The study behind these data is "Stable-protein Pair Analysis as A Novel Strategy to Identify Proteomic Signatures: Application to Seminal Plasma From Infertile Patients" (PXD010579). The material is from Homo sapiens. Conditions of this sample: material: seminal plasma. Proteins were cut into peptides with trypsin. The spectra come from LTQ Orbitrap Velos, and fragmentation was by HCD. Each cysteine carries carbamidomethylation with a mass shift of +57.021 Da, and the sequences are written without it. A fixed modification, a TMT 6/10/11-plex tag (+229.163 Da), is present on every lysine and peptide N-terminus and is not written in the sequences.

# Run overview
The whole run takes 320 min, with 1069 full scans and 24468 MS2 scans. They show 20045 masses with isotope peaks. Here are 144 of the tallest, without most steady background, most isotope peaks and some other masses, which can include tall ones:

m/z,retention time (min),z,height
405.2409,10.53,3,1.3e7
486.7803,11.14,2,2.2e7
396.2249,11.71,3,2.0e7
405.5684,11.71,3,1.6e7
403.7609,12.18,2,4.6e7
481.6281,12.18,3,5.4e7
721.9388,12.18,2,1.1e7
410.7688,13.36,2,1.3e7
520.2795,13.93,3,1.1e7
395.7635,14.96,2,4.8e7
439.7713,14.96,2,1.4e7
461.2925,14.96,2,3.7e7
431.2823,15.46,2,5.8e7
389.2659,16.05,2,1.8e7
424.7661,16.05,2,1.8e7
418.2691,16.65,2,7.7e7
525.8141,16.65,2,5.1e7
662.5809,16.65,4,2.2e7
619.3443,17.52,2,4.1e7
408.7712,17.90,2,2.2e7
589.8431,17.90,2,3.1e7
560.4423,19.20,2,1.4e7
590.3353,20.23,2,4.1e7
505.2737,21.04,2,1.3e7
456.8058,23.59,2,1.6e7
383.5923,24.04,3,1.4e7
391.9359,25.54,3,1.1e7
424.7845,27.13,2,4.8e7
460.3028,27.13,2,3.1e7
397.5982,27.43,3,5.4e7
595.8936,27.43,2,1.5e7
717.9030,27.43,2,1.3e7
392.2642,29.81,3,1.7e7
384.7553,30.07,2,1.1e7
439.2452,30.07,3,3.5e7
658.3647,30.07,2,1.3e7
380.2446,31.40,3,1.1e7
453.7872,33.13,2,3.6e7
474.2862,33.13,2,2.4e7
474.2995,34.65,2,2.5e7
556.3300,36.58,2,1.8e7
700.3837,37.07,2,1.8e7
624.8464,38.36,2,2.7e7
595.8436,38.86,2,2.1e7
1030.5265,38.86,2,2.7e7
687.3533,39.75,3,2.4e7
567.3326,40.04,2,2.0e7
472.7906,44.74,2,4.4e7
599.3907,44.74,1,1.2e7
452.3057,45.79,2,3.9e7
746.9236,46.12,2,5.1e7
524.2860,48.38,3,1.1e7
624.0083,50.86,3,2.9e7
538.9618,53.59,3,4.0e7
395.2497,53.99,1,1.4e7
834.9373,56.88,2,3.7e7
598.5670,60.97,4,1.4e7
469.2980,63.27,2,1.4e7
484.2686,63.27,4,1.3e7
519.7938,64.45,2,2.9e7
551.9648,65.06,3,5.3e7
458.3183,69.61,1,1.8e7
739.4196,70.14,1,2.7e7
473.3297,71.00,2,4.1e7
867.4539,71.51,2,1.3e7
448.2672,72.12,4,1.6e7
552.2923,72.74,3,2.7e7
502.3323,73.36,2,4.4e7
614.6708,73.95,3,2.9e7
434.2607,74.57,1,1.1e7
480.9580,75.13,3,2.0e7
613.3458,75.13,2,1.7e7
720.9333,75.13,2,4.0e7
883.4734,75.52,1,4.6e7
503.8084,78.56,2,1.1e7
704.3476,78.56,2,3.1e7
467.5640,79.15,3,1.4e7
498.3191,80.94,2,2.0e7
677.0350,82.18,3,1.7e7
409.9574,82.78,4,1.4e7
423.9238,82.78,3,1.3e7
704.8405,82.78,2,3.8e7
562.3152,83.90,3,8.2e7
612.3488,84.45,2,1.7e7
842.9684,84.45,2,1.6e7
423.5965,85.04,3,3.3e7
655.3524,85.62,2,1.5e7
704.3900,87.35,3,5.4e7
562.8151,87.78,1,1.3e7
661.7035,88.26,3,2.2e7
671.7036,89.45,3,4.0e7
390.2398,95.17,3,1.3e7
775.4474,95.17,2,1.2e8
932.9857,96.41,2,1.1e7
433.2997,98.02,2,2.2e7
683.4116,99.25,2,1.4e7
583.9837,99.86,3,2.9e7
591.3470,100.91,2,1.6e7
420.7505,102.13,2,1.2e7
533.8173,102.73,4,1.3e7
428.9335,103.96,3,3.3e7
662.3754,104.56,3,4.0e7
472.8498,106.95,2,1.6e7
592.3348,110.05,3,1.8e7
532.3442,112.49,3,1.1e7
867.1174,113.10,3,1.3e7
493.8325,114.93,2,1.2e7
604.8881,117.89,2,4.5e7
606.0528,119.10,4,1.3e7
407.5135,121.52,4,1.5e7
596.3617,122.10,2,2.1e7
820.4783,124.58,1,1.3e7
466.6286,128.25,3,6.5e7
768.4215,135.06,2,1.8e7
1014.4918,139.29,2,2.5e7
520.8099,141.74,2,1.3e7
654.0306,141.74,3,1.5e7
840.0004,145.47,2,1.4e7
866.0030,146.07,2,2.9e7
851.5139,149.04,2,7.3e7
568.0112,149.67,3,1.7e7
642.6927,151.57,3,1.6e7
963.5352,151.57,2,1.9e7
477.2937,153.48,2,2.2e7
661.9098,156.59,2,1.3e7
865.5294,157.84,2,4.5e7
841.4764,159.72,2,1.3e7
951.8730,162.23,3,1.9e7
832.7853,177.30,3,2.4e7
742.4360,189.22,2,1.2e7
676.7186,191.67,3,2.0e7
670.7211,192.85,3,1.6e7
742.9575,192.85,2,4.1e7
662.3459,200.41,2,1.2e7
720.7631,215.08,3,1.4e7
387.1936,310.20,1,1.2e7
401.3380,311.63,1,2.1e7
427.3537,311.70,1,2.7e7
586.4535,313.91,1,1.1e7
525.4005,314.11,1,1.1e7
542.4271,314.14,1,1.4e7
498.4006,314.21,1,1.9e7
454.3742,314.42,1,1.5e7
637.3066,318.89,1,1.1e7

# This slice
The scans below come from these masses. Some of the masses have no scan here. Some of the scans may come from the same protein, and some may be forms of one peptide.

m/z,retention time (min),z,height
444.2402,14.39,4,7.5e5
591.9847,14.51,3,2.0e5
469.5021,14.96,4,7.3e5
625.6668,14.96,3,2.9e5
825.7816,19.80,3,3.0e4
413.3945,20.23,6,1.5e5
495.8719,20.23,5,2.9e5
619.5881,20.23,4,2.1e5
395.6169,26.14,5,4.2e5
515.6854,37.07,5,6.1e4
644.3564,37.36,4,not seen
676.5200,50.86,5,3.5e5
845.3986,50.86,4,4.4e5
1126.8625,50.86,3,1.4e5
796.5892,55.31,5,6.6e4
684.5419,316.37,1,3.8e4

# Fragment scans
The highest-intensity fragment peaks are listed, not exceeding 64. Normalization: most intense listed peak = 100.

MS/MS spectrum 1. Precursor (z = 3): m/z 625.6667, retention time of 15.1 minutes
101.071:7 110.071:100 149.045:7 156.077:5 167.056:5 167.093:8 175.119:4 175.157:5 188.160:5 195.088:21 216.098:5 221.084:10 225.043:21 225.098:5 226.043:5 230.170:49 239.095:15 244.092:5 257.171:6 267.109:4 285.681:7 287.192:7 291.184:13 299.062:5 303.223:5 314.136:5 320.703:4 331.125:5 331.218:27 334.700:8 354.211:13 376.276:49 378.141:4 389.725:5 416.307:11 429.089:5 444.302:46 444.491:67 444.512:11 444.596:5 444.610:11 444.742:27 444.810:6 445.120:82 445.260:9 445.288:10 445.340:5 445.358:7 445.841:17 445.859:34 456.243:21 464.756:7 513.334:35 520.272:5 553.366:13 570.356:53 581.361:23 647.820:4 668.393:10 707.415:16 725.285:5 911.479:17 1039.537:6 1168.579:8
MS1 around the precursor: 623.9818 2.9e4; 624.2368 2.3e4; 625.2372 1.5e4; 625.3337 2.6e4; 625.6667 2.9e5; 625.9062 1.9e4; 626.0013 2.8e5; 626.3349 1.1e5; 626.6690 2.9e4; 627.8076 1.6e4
Candidates:
1) TIHSQDQEHGHK (0.99)
From: Semenogelin-2 (SEMG2, Q02383)
Peaks accounted for:
101.071 7 Q immonium
110.071 100 H immonium
149.045 7 unassigned
156.077 5 unassigned
167.056 5 unassigned
167.093 8 int HG-28
175.119 4 unassigned
175.157 5 unassigned
188.160 5 unassigned
195.088 21 int HG
216.098 5 int SQ
221.084 10 unassigned
225.043 21 unassigned
225.098 5 int HS
226.043 5 unassigned
230.170 49 cleaved tag
239.095 15 unassigned
244.092 5 int QD
257.171 6 y2^2+
267.109 4 int EH
285.681 7 y3^2+
287.192 7 unassigned
291.184 13 b3^2+
299.062 5 unassigned
303.223 5 a1
314.136 5 unassigned
320.703 4 unassigned
331.125 5 int SQD
331.218 27 b1
334.700 8 b4^2+
354.211 13 y4^2+
376.276 49 y1
378.141 4 unassigned
389.725 5 b5-18^2+
416.307 11 a2
429.089 5 unassigned
444.302 46 b2
444.491 67 unassigned
444.512 11 unassigned
444.596 5 unassigned
444.610 11 unassigned
444.742 27 unassigned
444.810 6 unassigned
445.120 82 unassigned
445.260 9 unassigned
445.288 10 unassigned
445.340 5 unassigned
445.358 7 unassigned
445.841 17 unassigned
445.859 34 unassigned
456.243 21 b6^2+
464.756 7 unassigned
513.334 35 y2
520.272 5 b7^2+
553.366 13 a3
570.356 53 y3
581.361 23 b3
647.820 4 y9^2+
668.393 10 b4
707.415 16 y4
725.285 5 unassigned
911.479 17 b6
1039.537 6 b7
1168.579 8 b8

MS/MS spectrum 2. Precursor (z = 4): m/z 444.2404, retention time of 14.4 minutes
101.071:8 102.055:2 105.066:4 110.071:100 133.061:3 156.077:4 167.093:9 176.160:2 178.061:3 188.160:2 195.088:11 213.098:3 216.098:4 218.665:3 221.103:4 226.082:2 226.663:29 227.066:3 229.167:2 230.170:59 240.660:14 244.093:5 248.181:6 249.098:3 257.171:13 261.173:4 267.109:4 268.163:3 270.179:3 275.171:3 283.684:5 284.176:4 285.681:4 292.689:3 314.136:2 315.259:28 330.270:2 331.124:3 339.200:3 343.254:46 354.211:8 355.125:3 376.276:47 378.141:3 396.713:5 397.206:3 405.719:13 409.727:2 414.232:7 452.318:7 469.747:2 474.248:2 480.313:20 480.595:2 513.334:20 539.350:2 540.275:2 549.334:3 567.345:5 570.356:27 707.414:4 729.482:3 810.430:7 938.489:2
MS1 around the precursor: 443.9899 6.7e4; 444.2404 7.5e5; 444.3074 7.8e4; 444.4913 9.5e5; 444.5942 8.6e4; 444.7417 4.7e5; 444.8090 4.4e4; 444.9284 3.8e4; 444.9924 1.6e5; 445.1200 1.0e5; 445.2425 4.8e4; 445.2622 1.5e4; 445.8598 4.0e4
Relative to scan 1, the neutral mass is about 101.05 Da lighter. Shared peaks include that scan's y1, y2, y2^2+, y3, y3^2+, y4 and y4^2+. Moved by the same mass, divided by the ion's charge: scan 1's b2 to 343.254 (b1 here), b3 to 480.313 (b2 here), b3^2+ to 240.660 (b2^2+ here), b4 to 567.345 (b3 here), b4^2+ to 284.176 (b3^2+ here).
Candidates:
1) IHSQDQEHGHK (0.99)
From: Semenogelin-2 (SEMG2, Q02383)
Peaks accounted for:
101.071 8 Q immonium
102.055 2 E immonium
105.066 4 unassigned
110.071 100 H immonium
133.061 3 unassigned
156.077 4 unassigned
167.093 9 int HG-28
176.160 2 unassigned
178.061 3 unassigned
188.160 2 unassigned
195.088 11 int HG
213.098 3 unassigned
216.098 4 int SQ
218.665 3 unassigned
221.103 4 unassigned
226.082 2 unassigned
226.663 29 unassigned
227.066 3 unassigned
229.167 2 unassigned
230.170 59 cleaved tag
240.660 14 b2^2+
244.093 5 int QD
248.181 6 unassigned
249.098 3 int EH-18
257.171 13 y2^2+
261.173 4 unassigned
267.109 4 int EH
268.163 3 unassigned
270.179 3 unassigned
275.171 3 b3-18^2+
283.684 5 unassigned
284.176 4 b3^2+
285.681 4 y3^2+
292.689 3 unassigned
314.136 2 unassigned
315.259 28 a1
330.270 2 unassigned
331.124 3 int SQD
339.200 3 b4-18^2+
343.254 46 b1
354.211 8 y4^2+
355.125 3 unassigned
376.276 47 y1
378.141 3 unassigned
396.713 5 b5-18^2+
397.206 3 b5-17^2+
405.719 13 b5^2+
409.727 2 y5-18^2+
414.232 7 unassigned
452.318 7 a2
469.747 2 b6^2+
474.248 2 y6-17^2+
480.313 20 b2
480.595 2 unassigned
513.334 20 y2
539.350 2 a3
540.275 2 y7^2+
549.334 3 b3-18
567.345 5 b3
570.356 27 y3
707.414 4 y4
729.482 3 unassigned
810.430 7 b5
938.489 2 b6

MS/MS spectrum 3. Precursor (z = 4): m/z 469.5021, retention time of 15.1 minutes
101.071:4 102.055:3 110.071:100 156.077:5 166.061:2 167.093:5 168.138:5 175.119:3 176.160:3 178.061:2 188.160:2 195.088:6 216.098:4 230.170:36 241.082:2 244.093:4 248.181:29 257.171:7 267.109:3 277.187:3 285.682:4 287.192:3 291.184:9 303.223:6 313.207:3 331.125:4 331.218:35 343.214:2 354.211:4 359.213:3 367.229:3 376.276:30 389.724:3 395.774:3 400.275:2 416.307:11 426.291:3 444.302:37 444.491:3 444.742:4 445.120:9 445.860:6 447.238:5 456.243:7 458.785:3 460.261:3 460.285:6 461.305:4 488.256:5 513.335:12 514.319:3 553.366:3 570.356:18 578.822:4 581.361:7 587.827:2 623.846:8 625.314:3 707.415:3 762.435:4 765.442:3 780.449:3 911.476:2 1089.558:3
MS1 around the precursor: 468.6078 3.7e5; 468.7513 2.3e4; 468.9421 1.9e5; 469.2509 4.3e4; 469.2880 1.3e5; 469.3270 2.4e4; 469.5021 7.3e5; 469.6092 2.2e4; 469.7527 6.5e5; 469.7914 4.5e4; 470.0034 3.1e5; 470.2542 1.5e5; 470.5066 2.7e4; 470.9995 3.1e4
Same neutral mass as scan 1, in a different charge state and at about the same time. The peaks in common include scan 1's b6^2+, y1, y2, y2^2+, y3, y3^2+, y4 and y4^2+.
Candidates:
1) TIHSQDQEHGHK (0.99)
From: Semenogelin-2 (SEMG2, Q02383)
Peaks accounted for:
101.071 4 Q immonium
102.055 3 E immonium
110.071 100 H immonium
156.077 5 unassigned
166.061 2 unassigned
167.093 5 int HG-28
168.138 5 unassigned
175.119 3 unassigned
176.160 3 unassigned
178.061 2 unassigned
188.160 2 unassigned
195.088 6 int HG
216.098 4 int SQ
230.170 36 cleaved tag
241.082 2 unassigned
244.093 4 int QD
248.181 29 unassigned
257.171 7 y2^2+
267.109 3 int EH
277.187 3 unassigned
285.682 4 y3^2+
287.192 3 unassigned
291.184 9 b3^2+
303.223 6 a1
313.207 3 unassigned
331.125 4 int SQD
331.218 35 b1
343.214 2 unassigned
354.211 4 y4^2+
359.213 3 unassigned
367.229 3 unassigned
376.276 30 y1
389.724 3 b5-18^2+
395.774 3 unassigned
400.275 2 unassigned
416.307 11 a2
426.291 3 b2-18
444.302 37 b2
444.491 3 unassigned
444.742 4 unassigned
445.120 9 unassigned
445.860 6 unassigned
447.238 5 b6-18^2+
456.243 7 b6^2+
458.785 3 unassigned
460.261 3 unassigned
460.285 6 unassigned
461.305 4 unassigned
488.256 5 unassigned
513.335 12 y2
514.319 3 unassigned
553.366 3 a3
570.356 18 y3
578.822 4 unassigned
581.361 7 b3
587.827 2 unassigned
623.846 8 unassigned
625.314 3 unassigned
707.415 3 y4
762.435 4 unassigned
765.442 3 unassigned
780.449 3 unassigned
911.476 2 b6
1089.558 3 unassigned

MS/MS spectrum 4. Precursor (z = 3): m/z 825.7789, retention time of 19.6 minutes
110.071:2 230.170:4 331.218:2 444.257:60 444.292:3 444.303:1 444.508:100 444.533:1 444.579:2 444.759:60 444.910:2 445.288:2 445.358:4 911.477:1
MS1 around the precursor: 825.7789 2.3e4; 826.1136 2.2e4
Relative to scan 3, this peptide measures about 600.34 Da heavier. The peaks in common include that scan's b1, b2 and b6.
Candidates:
1) TIHSQDQEHGHKENK (0.60)
From: Semenogelin-2 (SEMG2, Q02383), if the peptide is right
Peaks accounted for:
110.071 2 H immonium
230.170 4 cleaved tag
331.218 2 b1
444.257 60 unassigned
444.292 3 unassigned
444.303 1 b2
444.508 100 unassigned
444.533 1 unassigned
444.579 2 unassigned
444.759 60 unassigned
444.910 2 unassigned
445.288 2 unassigned
445.358 4 unassigned
911.477 1 b6

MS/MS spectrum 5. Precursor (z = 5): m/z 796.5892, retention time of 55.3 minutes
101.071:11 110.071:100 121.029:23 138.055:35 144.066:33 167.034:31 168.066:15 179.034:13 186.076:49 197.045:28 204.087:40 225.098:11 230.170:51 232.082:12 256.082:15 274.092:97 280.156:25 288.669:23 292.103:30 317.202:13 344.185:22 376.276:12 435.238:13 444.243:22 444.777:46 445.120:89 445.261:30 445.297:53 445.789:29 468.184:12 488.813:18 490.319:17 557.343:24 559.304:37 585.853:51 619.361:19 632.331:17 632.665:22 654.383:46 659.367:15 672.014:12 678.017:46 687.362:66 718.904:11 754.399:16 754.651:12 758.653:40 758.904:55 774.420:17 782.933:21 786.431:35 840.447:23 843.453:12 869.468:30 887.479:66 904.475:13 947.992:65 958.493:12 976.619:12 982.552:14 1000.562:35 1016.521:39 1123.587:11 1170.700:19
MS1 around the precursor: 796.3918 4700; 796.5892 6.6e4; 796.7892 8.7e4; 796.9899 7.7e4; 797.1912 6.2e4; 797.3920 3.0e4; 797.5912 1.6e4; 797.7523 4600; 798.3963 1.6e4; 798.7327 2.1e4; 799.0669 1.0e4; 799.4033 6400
Candidates:
1) SQNQVTIHSQDQEHGHKENK with O-linked sugar of composition HexNAc1Hex1NeuAc2 (+947.323 Da) (unlocalised) (0.90)
From: Semenogelin-2 (SEMG2, Q02383)
Peaks accounted for:
101.071 11 Q immonium
110.071 100 H immonium
121.029 23 unassigned
138.055 35 oxonium HexNAc fragment
144.066 33 oxonium HexNAc fragment
167.034 31 unassigned
168.066 15 oxonium HexNAc-2H2O
179.034 13 unassigned
186.076 49 oxonium HexNAc-H2O
197.045 28 unassigned
204.087 40 oxonium HexNAc
225.098 11 int HS
230.170 51 cleaved tag
232.082 12 unassigned
256.082 15 unassigned
274.092 97 oxonium NeuAc-H2O
280.156 25 unassigned
288.669 23 unassigned
292.103 30 oxonium NeuAc
317.202 13 b1
344.185 22 unassigned
376.276 12 y1
435.238 13 unassigned
444.243 22 unassigned
444.777 46 unassigned
445.120 89 unassigned
445.261 30 b2
445.297 53 unassigned
445.789 29 unassigned
468.184 12 int HSQD
488.813 18 y4^2+
490.319 17 y2
557.343 24 y5^2+
559.304 37 b3
585.853 51 y6^2+
619.361 19 y3
632.331 17 y12^3+
632.665 22 y12^3+ isotope
654.383 46 y7^2+
659.367 15 a4
672.014 12 unassigned
678.017 46 y13^3+
687.362 66 b4
718.904 11 y8^2+
754.399 16 unassigned
754.651 12 unassigned
758.653 40 Y0^4+
758.904 55 Y0^4+ isotope
774.420 17 y9-17^2+
782.933 21 y9^2+
786.431 35 b5
840.447 23 y10^2+
843.453 12 unassigned
869.468 30 b6-18
887.479 66 b6
904.475 13 y11^2+
947.992 65 y12^2+
958.493 12 unassigned
976.619 12 y4
982.552 14 b7-18
1000.562 35 b7
1016.521 39 y13^2+
1123.587 11 y15^2+
1170.700 19 y6

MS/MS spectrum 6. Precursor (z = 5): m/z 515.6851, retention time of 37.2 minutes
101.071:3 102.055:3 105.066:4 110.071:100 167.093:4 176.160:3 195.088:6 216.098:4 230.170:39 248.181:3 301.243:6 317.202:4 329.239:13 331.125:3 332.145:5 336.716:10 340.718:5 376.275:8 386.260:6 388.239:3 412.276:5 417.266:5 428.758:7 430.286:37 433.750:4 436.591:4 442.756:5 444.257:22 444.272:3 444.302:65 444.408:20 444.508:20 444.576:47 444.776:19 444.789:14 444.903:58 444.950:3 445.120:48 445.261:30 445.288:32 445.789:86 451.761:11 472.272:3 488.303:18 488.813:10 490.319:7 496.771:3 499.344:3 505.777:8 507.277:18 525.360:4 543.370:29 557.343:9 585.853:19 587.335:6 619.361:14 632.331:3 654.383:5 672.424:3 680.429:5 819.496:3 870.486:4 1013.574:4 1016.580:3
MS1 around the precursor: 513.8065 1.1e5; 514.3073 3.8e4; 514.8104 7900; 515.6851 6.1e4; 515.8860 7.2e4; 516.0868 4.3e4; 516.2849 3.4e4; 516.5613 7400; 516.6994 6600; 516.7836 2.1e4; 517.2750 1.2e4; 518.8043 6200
Candidates:
1) VTIHSQDQEHGHKENK (0.99)
From: Semenogelin-2 (SEMG2, Q02383)
Peaks accounted for:
101.071 3 Q immonium
102.055 3 E immonium
105.066 4 unassigned
110.071 100 H immonium
167.093 4 unassigned
176.160 3 unassigned
195.088 6 unassigned
216.098 4 unassigned
230.170 39 cleaved tag
248.181 3 unassigned
301.243 6 a1
317.202 4 unassigned
329.239 13 b1
331.125 3 int SQD
332.145 5 int HGH
336.716 10 unassigned
340.718 5 b4^2+
376.275 8 y1
386.260 6 unassigned
388.239 3 unassigned
412.276 5 b2-18
417.266 5 unassigned
428.758 7 unassigned
430.286 37 b2
433.750 4 unassigned
436.591 4 y7^3+
442.756 5 unassigned
444.257 22 unassigned
444.272 3 unassigned
444.302 65 unassigned
444.408 20 unassigned
444.508 20 unassigned
444.576 47 unassigned
444.776 19 unassigned
444.789 14 unassigned
444.903 58 unassigned
444.950 3 unassigned
445.120 48 unassigned
445.261 30 unassigned
445.288 32 unassigned
445.789 86 unassigned
451.761 11 unassigned
472.272 3 unassigned
488.303 18 unassigned
488.813 10 y4^2+
490.319 7 y2
496.771 3 b7-18^2+
499.344 3 unassigned
505.777 8 b7^2+
507.277 18 unassigned
525.360 4 b3-18
543.370 29 b3
557.343 9 y5^2+
585.853 19 y6^2+
587.335 6 unassigned
619.361 14 y3
632.331 3 y12^3+
654.383 5 y7^2+
672.424 3 unassigned
680.429 5 b4
819.496 3 unassigned
870.486 4 unassigned
1013.574 4 unassigned
1016.580 3 unassigned

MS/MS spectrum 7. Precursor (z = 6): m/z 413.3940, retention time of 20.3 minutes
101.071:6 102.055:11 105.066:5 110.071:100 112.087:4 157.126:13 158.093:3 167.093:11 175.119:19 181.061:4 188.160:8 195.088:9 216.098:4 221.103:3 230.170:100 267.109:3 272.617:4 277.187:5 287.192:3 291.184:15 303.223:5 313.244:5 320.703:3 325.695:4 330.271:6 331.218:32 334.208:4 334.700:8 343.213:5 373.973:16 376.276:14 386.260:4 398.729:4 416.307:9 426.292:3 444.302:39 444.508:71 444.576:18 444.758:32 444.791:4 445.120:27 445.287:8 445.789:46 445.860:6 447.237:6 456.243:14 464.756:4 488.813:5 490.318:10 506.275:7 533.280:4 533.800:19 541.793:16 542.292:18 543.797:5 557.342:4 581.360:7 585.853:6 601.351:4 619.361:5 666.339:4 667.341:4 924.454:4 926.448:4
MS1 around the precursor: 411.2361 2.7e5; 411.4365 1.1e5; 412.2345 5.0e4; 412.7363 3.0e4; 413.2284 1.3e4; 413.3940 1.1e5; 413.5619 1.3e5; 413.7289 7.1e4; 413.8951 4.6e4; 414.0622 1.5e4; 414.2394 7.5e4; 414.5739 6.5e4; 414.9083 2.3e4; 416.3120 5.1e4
Compared with scan 6, the neutral mass is about 99.07 Da lighter. Shared peaks include that scan's y1, y2, y3, y4^2+, y5^2+ and y6^2+. Shifted by that mass, divided by the ion's charge: that scan's b2 to 331.218 (b1 here), b3 to 444.302 (b2 here), b4 to 581.360 (b3 here), b4^2+ to 291.184 (b3^2+ here), b7^2+ to 456.243 (b6^2+ here).
Candidates:
1) TIHSQDQEHGHKENK (0.99)
From: Semenogelin-2 (SEMG2, Q02383)
Peaks accounted for:
101.071 6 Q immonium
102.055 11 E immonium
105.066 5 unassigned
110.071 100 H immonium
112.087 4 unassigned
157.126 13 unassigned
158.093 3 unassigned
167.093 11 unassigned
175.119 19 unassigned
181.061 4 unassigned
188.160 8 unassigned
195.088 9 unassigned
216.098 4 unassigned
221.103 3 unassigned
230.170 100 cleaved tag
267.109 3 unassigned
272.617 4 unassigned
277.187 5 unassigned
287.192 3 unassigned
291.184 15 b3^2+
303.223 5 a1
313.244 5 unassigned
320.703 3 unassigned
325.695 4 b4-18^2+
330.271 6 unassigned
331.218 32 b1
334.208 4 unassigned
334.700 8 b4^2+
343.213 5 unassigned
373.973 16 unassigned
376.276 14 y1
386.260 4 unassigned
398.729 4 b5^2+
416.307 9 a2
426.292 3 b2-18
444.302 39 b2
444.508 71 unassigned
444.576 18 unassigned
444.758 32 unassigned
444.791 4 unassigned
445.120 27 unassigned
445.287 8 unassigned
445.789 46 unassigned
445.860 6 unassigned
447.237 6 b6-18^2+
456.243 14 b6^2+
464.756 4 unassigned
488.813 5 y4^2+
490.318 10 y2
506.275 7 unassigned
533.280 4 unassigned
533.800 19 unassigned
541.793 16 unassigned
542.292 18 unassigned
543.797 5 unassigned
557.342 4 y5^2+
581.360 7 b3
585.853 6 y6^2+
601.351 4 y3-18
619.361 5 y3
666.339 4 unassigned
667.341 4 unassigned
924.454 4 unassigned
926.448 4 unassigned

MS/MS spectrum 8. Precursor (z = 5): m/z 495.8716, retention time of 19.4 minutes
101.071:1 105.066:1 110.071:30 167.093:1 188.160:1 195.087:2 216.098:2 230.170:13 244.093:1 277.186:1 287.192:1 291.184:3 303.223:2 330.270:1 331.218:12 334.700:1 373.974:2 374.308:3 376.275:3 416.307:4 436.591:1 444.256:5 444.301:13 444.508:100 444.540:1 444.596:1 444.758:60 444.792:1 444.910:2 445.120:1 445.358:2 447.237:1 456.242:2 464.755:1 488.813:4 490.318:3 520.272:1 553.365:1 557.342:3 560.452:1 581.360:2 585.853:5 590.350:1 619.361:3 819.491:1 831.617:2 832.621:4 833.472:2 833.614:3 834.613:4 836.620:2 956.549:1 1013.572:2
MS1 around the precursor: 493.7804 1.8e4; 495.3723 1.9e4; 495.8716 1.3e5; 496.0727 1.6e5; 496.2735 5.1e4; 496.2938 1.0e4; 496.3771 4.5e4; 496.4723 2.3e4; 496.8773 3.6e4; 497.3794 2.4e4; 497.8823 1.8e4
Same neutral mass as scan 7, at another charge. The peaks in common include scan 7's b4^2+, b6^2+, y1, y2, y3, y4^2+, y5^2+ and y6^2+.
Candidates:
1) TIHSQDQEHGHKENK (0.99)
From: Semenogelin-2 (SEMG2, Q02383)
Peaks accounted for:
101.071 1 Q immonium
105.066 1 unassigned
110.071 30 H immonium
167.093 1 unassigned
188.160 1 unassigned
195.087 2 unassigned
216.098 2 unassigned
230.170 13 cleaved tag
244.093 1 unassigned
277.186 1 unassigned
287.192 1 unassigned
291.184 3 b3^2+
303.223 2 a1
330.270 1 unassigned
331.218 12 b1
334.700 1 b4^2+
373.974 2 unassigned
374.308 3 unassigned
376.275 3 y1
416.307 4 a2
436.591 1 y7^3+
444.256 5 unassigned
444.301 13 b2
444.508 100 unassigned
444.540 1 unassigned
444.596 1 unassigned
444.758 60 unassigned
444.792 1 unassigned
444.910 2 unassigned
445.120 1 unassigned
445.358 2 unassigned
447.237 1 b6-18^2+
456.242 2 b6^2+
464.755 1 unassigned
488.813 4 y4^2+
490.318 3 y2
520.272 1 b7^2+
553.365 1 a3
557.342 3 y5^2+
560.452 1 unassigned
581.360 2 b3
585.853 5 y6^2+
590.350 1 unassigned
619.361 3 y3
819.491 1 unassigned
831.617 2 unassigned
832.621 4 unassigned
833.472 2 unassigned
833.614 3 unassigned
834.613 4 unassigned
836.620 2 unassigned
956.549 1 unassigned
1013.572 2 unassigned

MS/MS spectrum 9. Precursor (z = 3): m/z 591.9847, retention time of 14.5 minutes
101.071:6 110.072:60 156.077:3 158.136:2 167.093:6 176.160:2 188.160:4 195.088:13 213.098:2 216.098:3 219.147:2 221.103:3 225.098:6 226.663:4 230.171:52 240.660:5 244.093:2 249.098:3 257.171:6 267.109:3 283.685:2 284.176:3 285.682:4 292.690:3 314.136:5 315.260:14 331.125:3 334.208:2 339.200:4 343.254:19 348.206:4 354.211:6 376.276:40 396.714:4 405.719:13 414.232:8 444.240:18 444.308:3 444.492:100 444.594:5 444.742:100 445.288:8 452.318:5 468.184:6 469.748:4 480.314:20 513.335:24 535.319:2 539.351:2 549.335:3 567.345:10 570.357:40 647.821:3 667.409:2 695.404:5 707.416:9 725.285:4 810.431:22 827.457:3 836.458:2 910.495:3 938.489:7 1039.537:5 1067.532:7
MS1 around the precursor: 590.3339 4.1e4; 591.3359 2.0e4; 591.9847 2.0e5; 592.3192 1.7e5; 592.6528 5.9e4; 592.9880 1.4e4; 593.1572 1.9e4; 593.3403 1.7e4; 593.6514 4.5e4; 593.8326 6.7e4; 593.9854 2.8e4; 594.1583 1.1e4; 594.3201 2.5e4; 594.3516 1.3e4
The same neutral mass as scan 2, in a different charge state and at about the same time. Recurring here: that scan's b6^2+, y1, y2, y2^2+, y3, y3^2+, y4 and y4^2+.
Candidates:
1) IHSQDQEHGHK (0.99)
From: Semenogelin-2 (SEMG2, Q02383)
Peaks accounted for:
101.071 6 Q immonium
110.072 60 H immonium
156.077 3 unassigned
158.136 2 unassigned
167.093 6 int HG-28
176.160 2 unassigned
188.160 4 unassigned
195.088 13 int HG
213.098 2 unassigned
216.098 3 int SQ
219.147 2 unassigned
221.103 3 unassigned
225.098 6 int HS
226.663 4 unassigned
230.171 52 cleaved tag
240.660 5 b2^2+
244.093 2 int QD
249.098 3 int EH-18
257.171 6 y2^2+
267.109 3 int EH
283.685 2 unassigned
284.176 3 b3^2+
285.682 4 y3^2+
292.690 3 unassigned
314.136 5 unassigned
315.260 14 a1
331.125 3 int SQD
334.208 2 unassigned
339.200 4 b4-18^2+
343.254 19 b1
348.206 4 b4^2+
354.211 6 y4^2+
376.276 40 y1
396.714 4 b5-18^2+
405.719 13 b5^2+
414.232 8 unassigned
444.240 18 unassigned
444.308 3 unassigned
444.492 100 unassigned
444.594 5 unassigned
444.742 100 unassigned
445.288 8 unassigned
452.318 5 a2
468.184 6 int HSQD
469.748 4 b6^2+
480.314 20 b2
513.335 24 y2
535.319 2 unassigned
539.351 2 a3
549.335 3 b3-18
567.345 10 b3
570.357 40 y3
647.821 3 y9^2+
667.409 2 a4
695.404 5 b4
707.416 9 y4
725.285 4 unassigned
810.431 22 b5
827.457 3 unassigned
836.458 2 y5
910.495 3 a6
938.489 7 b6
1039.537 5 a7
1067.532 7 b7

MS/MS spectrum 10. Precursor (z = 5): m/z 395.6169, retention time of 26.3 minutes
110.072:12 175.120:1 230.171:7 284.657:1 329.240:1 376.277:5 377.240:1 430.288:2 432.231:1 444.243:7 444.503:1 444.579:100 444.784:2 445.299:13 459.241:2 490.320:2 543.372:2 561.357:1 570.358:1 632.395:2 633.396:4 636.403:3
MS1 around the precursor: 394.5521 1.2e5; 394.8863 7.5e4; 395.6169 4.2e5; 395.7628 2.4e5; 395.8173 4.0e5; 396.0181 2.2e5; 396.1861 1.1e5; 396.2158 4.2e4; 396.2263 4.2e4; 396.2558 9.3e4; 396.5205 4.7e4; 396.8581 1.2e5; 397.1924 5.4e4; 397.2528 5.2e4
Compared with scan 3, this peptide measures about 99.07 Da heavier. The peaks in common include scan 3's y1 and y3. Moved by the same mass: that scan's b1 to 430.288 (b2 here), b2 to 543.372 (b3 here).
Candidates:
1) VTIHSQDQEHGHK (0.80)
From: Semenogelin-2 (SEMG2, Q02383), if the peptide is right
Peaks accounted for:
110.072 12 H immonium
175.120 1 unassigned
230.171 7 cleaved tag
284.657 1 unassigned
329.240 1 b1
376.277 5 y1
377.240 1 unassigned
430.288 2 b2
432.231 1 unassigned
444.243 7 unassigned
444.503 1 unassigned
444.579 100 unassigned
444.784 2 unassigned
445.299 13 unassigned
459.241 2 unassigned
490.320 2 unassigned
543.372 2 b3
561.357 1 unassigned
570.358 1 y3
632.395 2 unassigned
633.396 4 unassigned
636.403 3 unassigned

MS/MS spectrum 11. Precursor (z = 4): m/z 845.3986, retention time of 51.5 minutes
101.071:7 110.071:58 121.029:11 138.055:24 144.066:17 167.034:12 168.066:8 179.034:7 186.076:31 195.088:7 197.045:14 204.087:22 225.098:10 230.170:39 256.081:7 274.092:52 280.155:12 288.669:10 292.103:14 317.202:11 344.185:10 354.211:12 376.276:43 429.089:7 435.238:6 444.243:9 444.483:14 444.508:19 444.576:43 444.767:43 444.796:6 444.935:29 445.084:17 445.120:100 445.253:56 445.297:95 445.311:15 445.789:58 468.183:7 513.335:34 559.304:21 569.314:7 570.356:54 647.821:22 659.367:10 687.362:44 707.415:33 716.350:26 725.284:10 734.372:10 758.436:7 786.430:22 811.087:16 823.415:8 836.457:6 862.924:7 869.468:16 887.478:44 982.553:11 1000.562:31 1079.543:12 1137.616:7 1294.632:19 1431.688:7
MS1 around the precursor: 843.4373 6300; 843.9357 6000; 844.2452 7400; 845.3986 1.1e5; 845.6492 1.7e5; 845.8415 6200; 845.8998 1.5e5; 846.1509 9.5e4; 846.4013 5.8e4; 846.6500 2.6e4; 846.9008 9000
Candidates:
1) SQNQVTIHSQDQEHGHK plus O-linked sugar of composition HexNAc1Hex1NeuAc2 (+947.323 Da), site not determined (0.90)
From: Semenogelin-2 (SEMG2, Q02383)
Peaks accounted for:
101.071 7 Q immonium
110.071 58 H immonium
121.029 11 unassigned
138.055 24 oxonium HexNAc fragment
144.066 17 oxonium HexNAc fragment
167.034 12 unassigned
168.066 8 oxonium HexNAc-2H2O
179.034 7 unassigned
186.076 31 oxonium HexNAc-H2O
195.088 7 int HG
197.045 14 unassigned
204.087 22 oxonium HexNAc
225.098 10 int HS
230.170 39 cleaved tag
256.081 7 unassigned
274.092 52 oxonium NeuAc-H2O
280.155 12 unassigned
288.669 10 unassigned
292.103 14 oxonium NeuAc
317.202 11 b1
344.185 10 unassigned
354.211 12 y4^2+
376.276 43 y1
429.089 7 unassigned
435.238 6 unassigned
444.243 9 unassigned
444.483 14 unassigned
444.508 19 unassigned
444.576 43 unassigned
444.767 43 unassigned
444.796 6 unassigned
444.935 29 unassigned
445.084 17 unassigned
445.120 100 unassigned
445.253 56 unassigned
445.297 95 unassigned
445.311 15 unassigned
445.789 58 unassigned
468.183 7 int HSQD
513.335 34 y2
559.304 21 b3
569.314 7 b8^2+
570.356 54 y3
647.821 22 y9^2+
659.367 10 a4
687.362 44 b4
707.415 33 y4
716.350 26 y10^2+
725.284 10 unassigned
734.372 10 b11^2+
758.436 7 a5
786.430 22 b5
811.087 16 Y0^3+
823.415 8 y12^2+
836.457 6 y5
862.924 7 b13^2+
869.468 16 b6-18
887.478 44 b6
982.553 11 b7-18
1000.562 31 b7
1079.543 12 y7
1137.616 7 b8
1294.632 19 y9
1431.688 7 y10

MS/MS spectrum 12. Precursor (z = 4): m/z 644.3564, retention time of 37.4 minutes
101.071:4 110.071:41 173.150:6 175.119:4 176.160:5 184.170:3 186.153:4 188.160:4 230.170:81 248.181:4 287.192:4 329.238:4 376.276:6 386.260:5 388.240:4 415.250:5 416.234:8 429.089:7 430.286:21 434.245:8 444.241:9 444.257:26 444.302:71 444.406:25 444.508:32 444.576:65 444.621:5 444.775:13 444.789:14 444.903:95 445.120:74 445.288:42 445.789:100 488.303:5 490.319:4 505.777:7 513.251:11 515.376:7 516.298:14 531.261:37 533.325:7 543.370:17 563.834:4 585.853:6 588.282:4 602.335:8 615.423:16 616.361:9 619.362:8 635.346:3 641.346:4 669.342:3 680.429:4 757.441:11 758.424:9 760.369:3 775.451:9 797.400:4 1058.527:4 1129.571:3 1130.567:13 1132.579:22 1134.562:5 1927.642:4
The same neutral mass as scan 6, in a different charge state and at about the same time. Recurring here: scan 6's b2, b3, b4, b7^2+, y1, y2, y3 and y6^2+.
Candidates:
1) VTIHSQDQEHGHKENK (0.90)
From: Semenogelin-2 (SEMG2, Q02383)
Peaks accounted for:
101.071 4 Q immonium
110.071 41 H immonium
173.150 6 unassigned
175.119 4 unassigned
176.160 5 unassigned
184.170 3 unassigned
186.153 4 unassigned
188.160 4 unassigned
230.170 81 cleaved tag
248.181 4 unassigned
287.192 4 unassigned
329.238 4 b1
376.276 6 y1
386.260 5 unassigned
388.240 4 unassigned
415.250 5 unassigned
416.234 8 unassigned
429.089 7 unassigned
430.286 21 b2
434.245 8 unassigned
444.241 9 unassigned
444.257 26 unassigned
444.302 71 unassigned
444.406 25 unassigned
444.508 32 unassigned
444.576 65 unassigned
444.621 5 unassigned
444.775 13 unassigned
444.789 14 unassigned
444.903 95 unassigned
445.120 74 unassigned
445.288 42 unassigned
445.789 100 unassigned
488.303 5 unassigned
490.319 4 y2
505.777 7 b7^2+
513.251 11 unassigned
515.376 7 a3
516.298 14 unassigned
531.261 37 unassigned
533.325 7 unassigned
543.370 17 b3
563.834 4 unassigned
585.853 6 y6^2+
588.282 4 unassigned
602.335 8 y3-17
615.423 16 unassigned
616.361 9 unassigned
619.362 8 y3
635.346 3 unassigned
641.346 4 unassigned
669.342 3 unassigned
680.429 4 b4
757.441 11 unassigned
758.424 9 unassigned
760.369 3 unassigned
775.451 9 unassigned
797.400 4 unassigned
1058.527 4 unassigned
1129.571 3 unassigned
1130.567 13 unassigned
1132.579 22 unassigned
1134.562 5 unassigned
1927.642 4 unassigned

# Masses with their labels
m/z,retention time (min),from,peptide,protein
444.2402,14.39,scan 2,IHSQDQEHGHK,SEMG2
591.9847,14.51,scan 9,IHSQDQEHGHK,SEMG2
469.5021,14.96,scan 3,TIHSQDQEHGHK,SEMG2
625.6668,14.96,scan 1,TIHSQDQEHGHK,SEMG2
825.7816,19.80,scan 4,TIHSQDQEHGHKENK (uncertain),"SEMG2, if the peptide is right"
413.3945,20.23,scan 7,TIHSQDQEHGHKENK,SEMG2
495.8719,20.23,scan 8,TIHSQDQEHGHKENK,SEMG2
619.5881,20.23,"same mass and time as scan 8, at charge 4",TIHSQDQEHGHKENK,SEMG2
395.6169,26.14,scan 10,VTIHSQDQEHGHK (uncertain),"SEMG2, if the peptide is right"
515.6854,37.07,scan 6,VTIHSQDQEHGHKENK,SEMG2
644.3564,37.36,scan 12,VTIHSQDQEHGHKENK,SEMG2
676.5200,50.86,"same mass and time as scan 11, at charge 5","SQNQVTIHSQDQEHGHK, carrying O-linked sugar of composition HexNAc1Hex1NeuAc2 (+947.323 Da) at an undetermined site",SEMG2
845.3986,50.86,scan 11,"SQNQVTIHSQDQEHGHK and O-linked sugar of composition HexNAc1Hex1NeuAc2 (+947.323 Da), position not fixed by the fragments",SEMG2
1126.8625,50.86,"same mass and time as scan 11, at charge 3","SQNQVTIHSQDQEHGHK plus O-linked sugar of composition HexNAc1Hex1NeuAc2 (+947.323 Da), site not determined",SEMG2
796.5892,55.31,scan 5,"SQNQVTIHSQDQEHGHKENK plus O-linked sugar of composition HexNAc1Hex1NeuAc2 (+947.323 Da), site not determined",SEMG2
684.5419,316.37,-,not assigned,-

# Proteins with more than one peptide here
- Scans 1, 2, 3, 5, 6, 7, 8, 9, 11 and 12: 6 peptides of Semenogelin-2 (SEMG2, Q02383). These scans cover residues 326-345 of its 582 residues. Scans 4 and 10 may belong here too.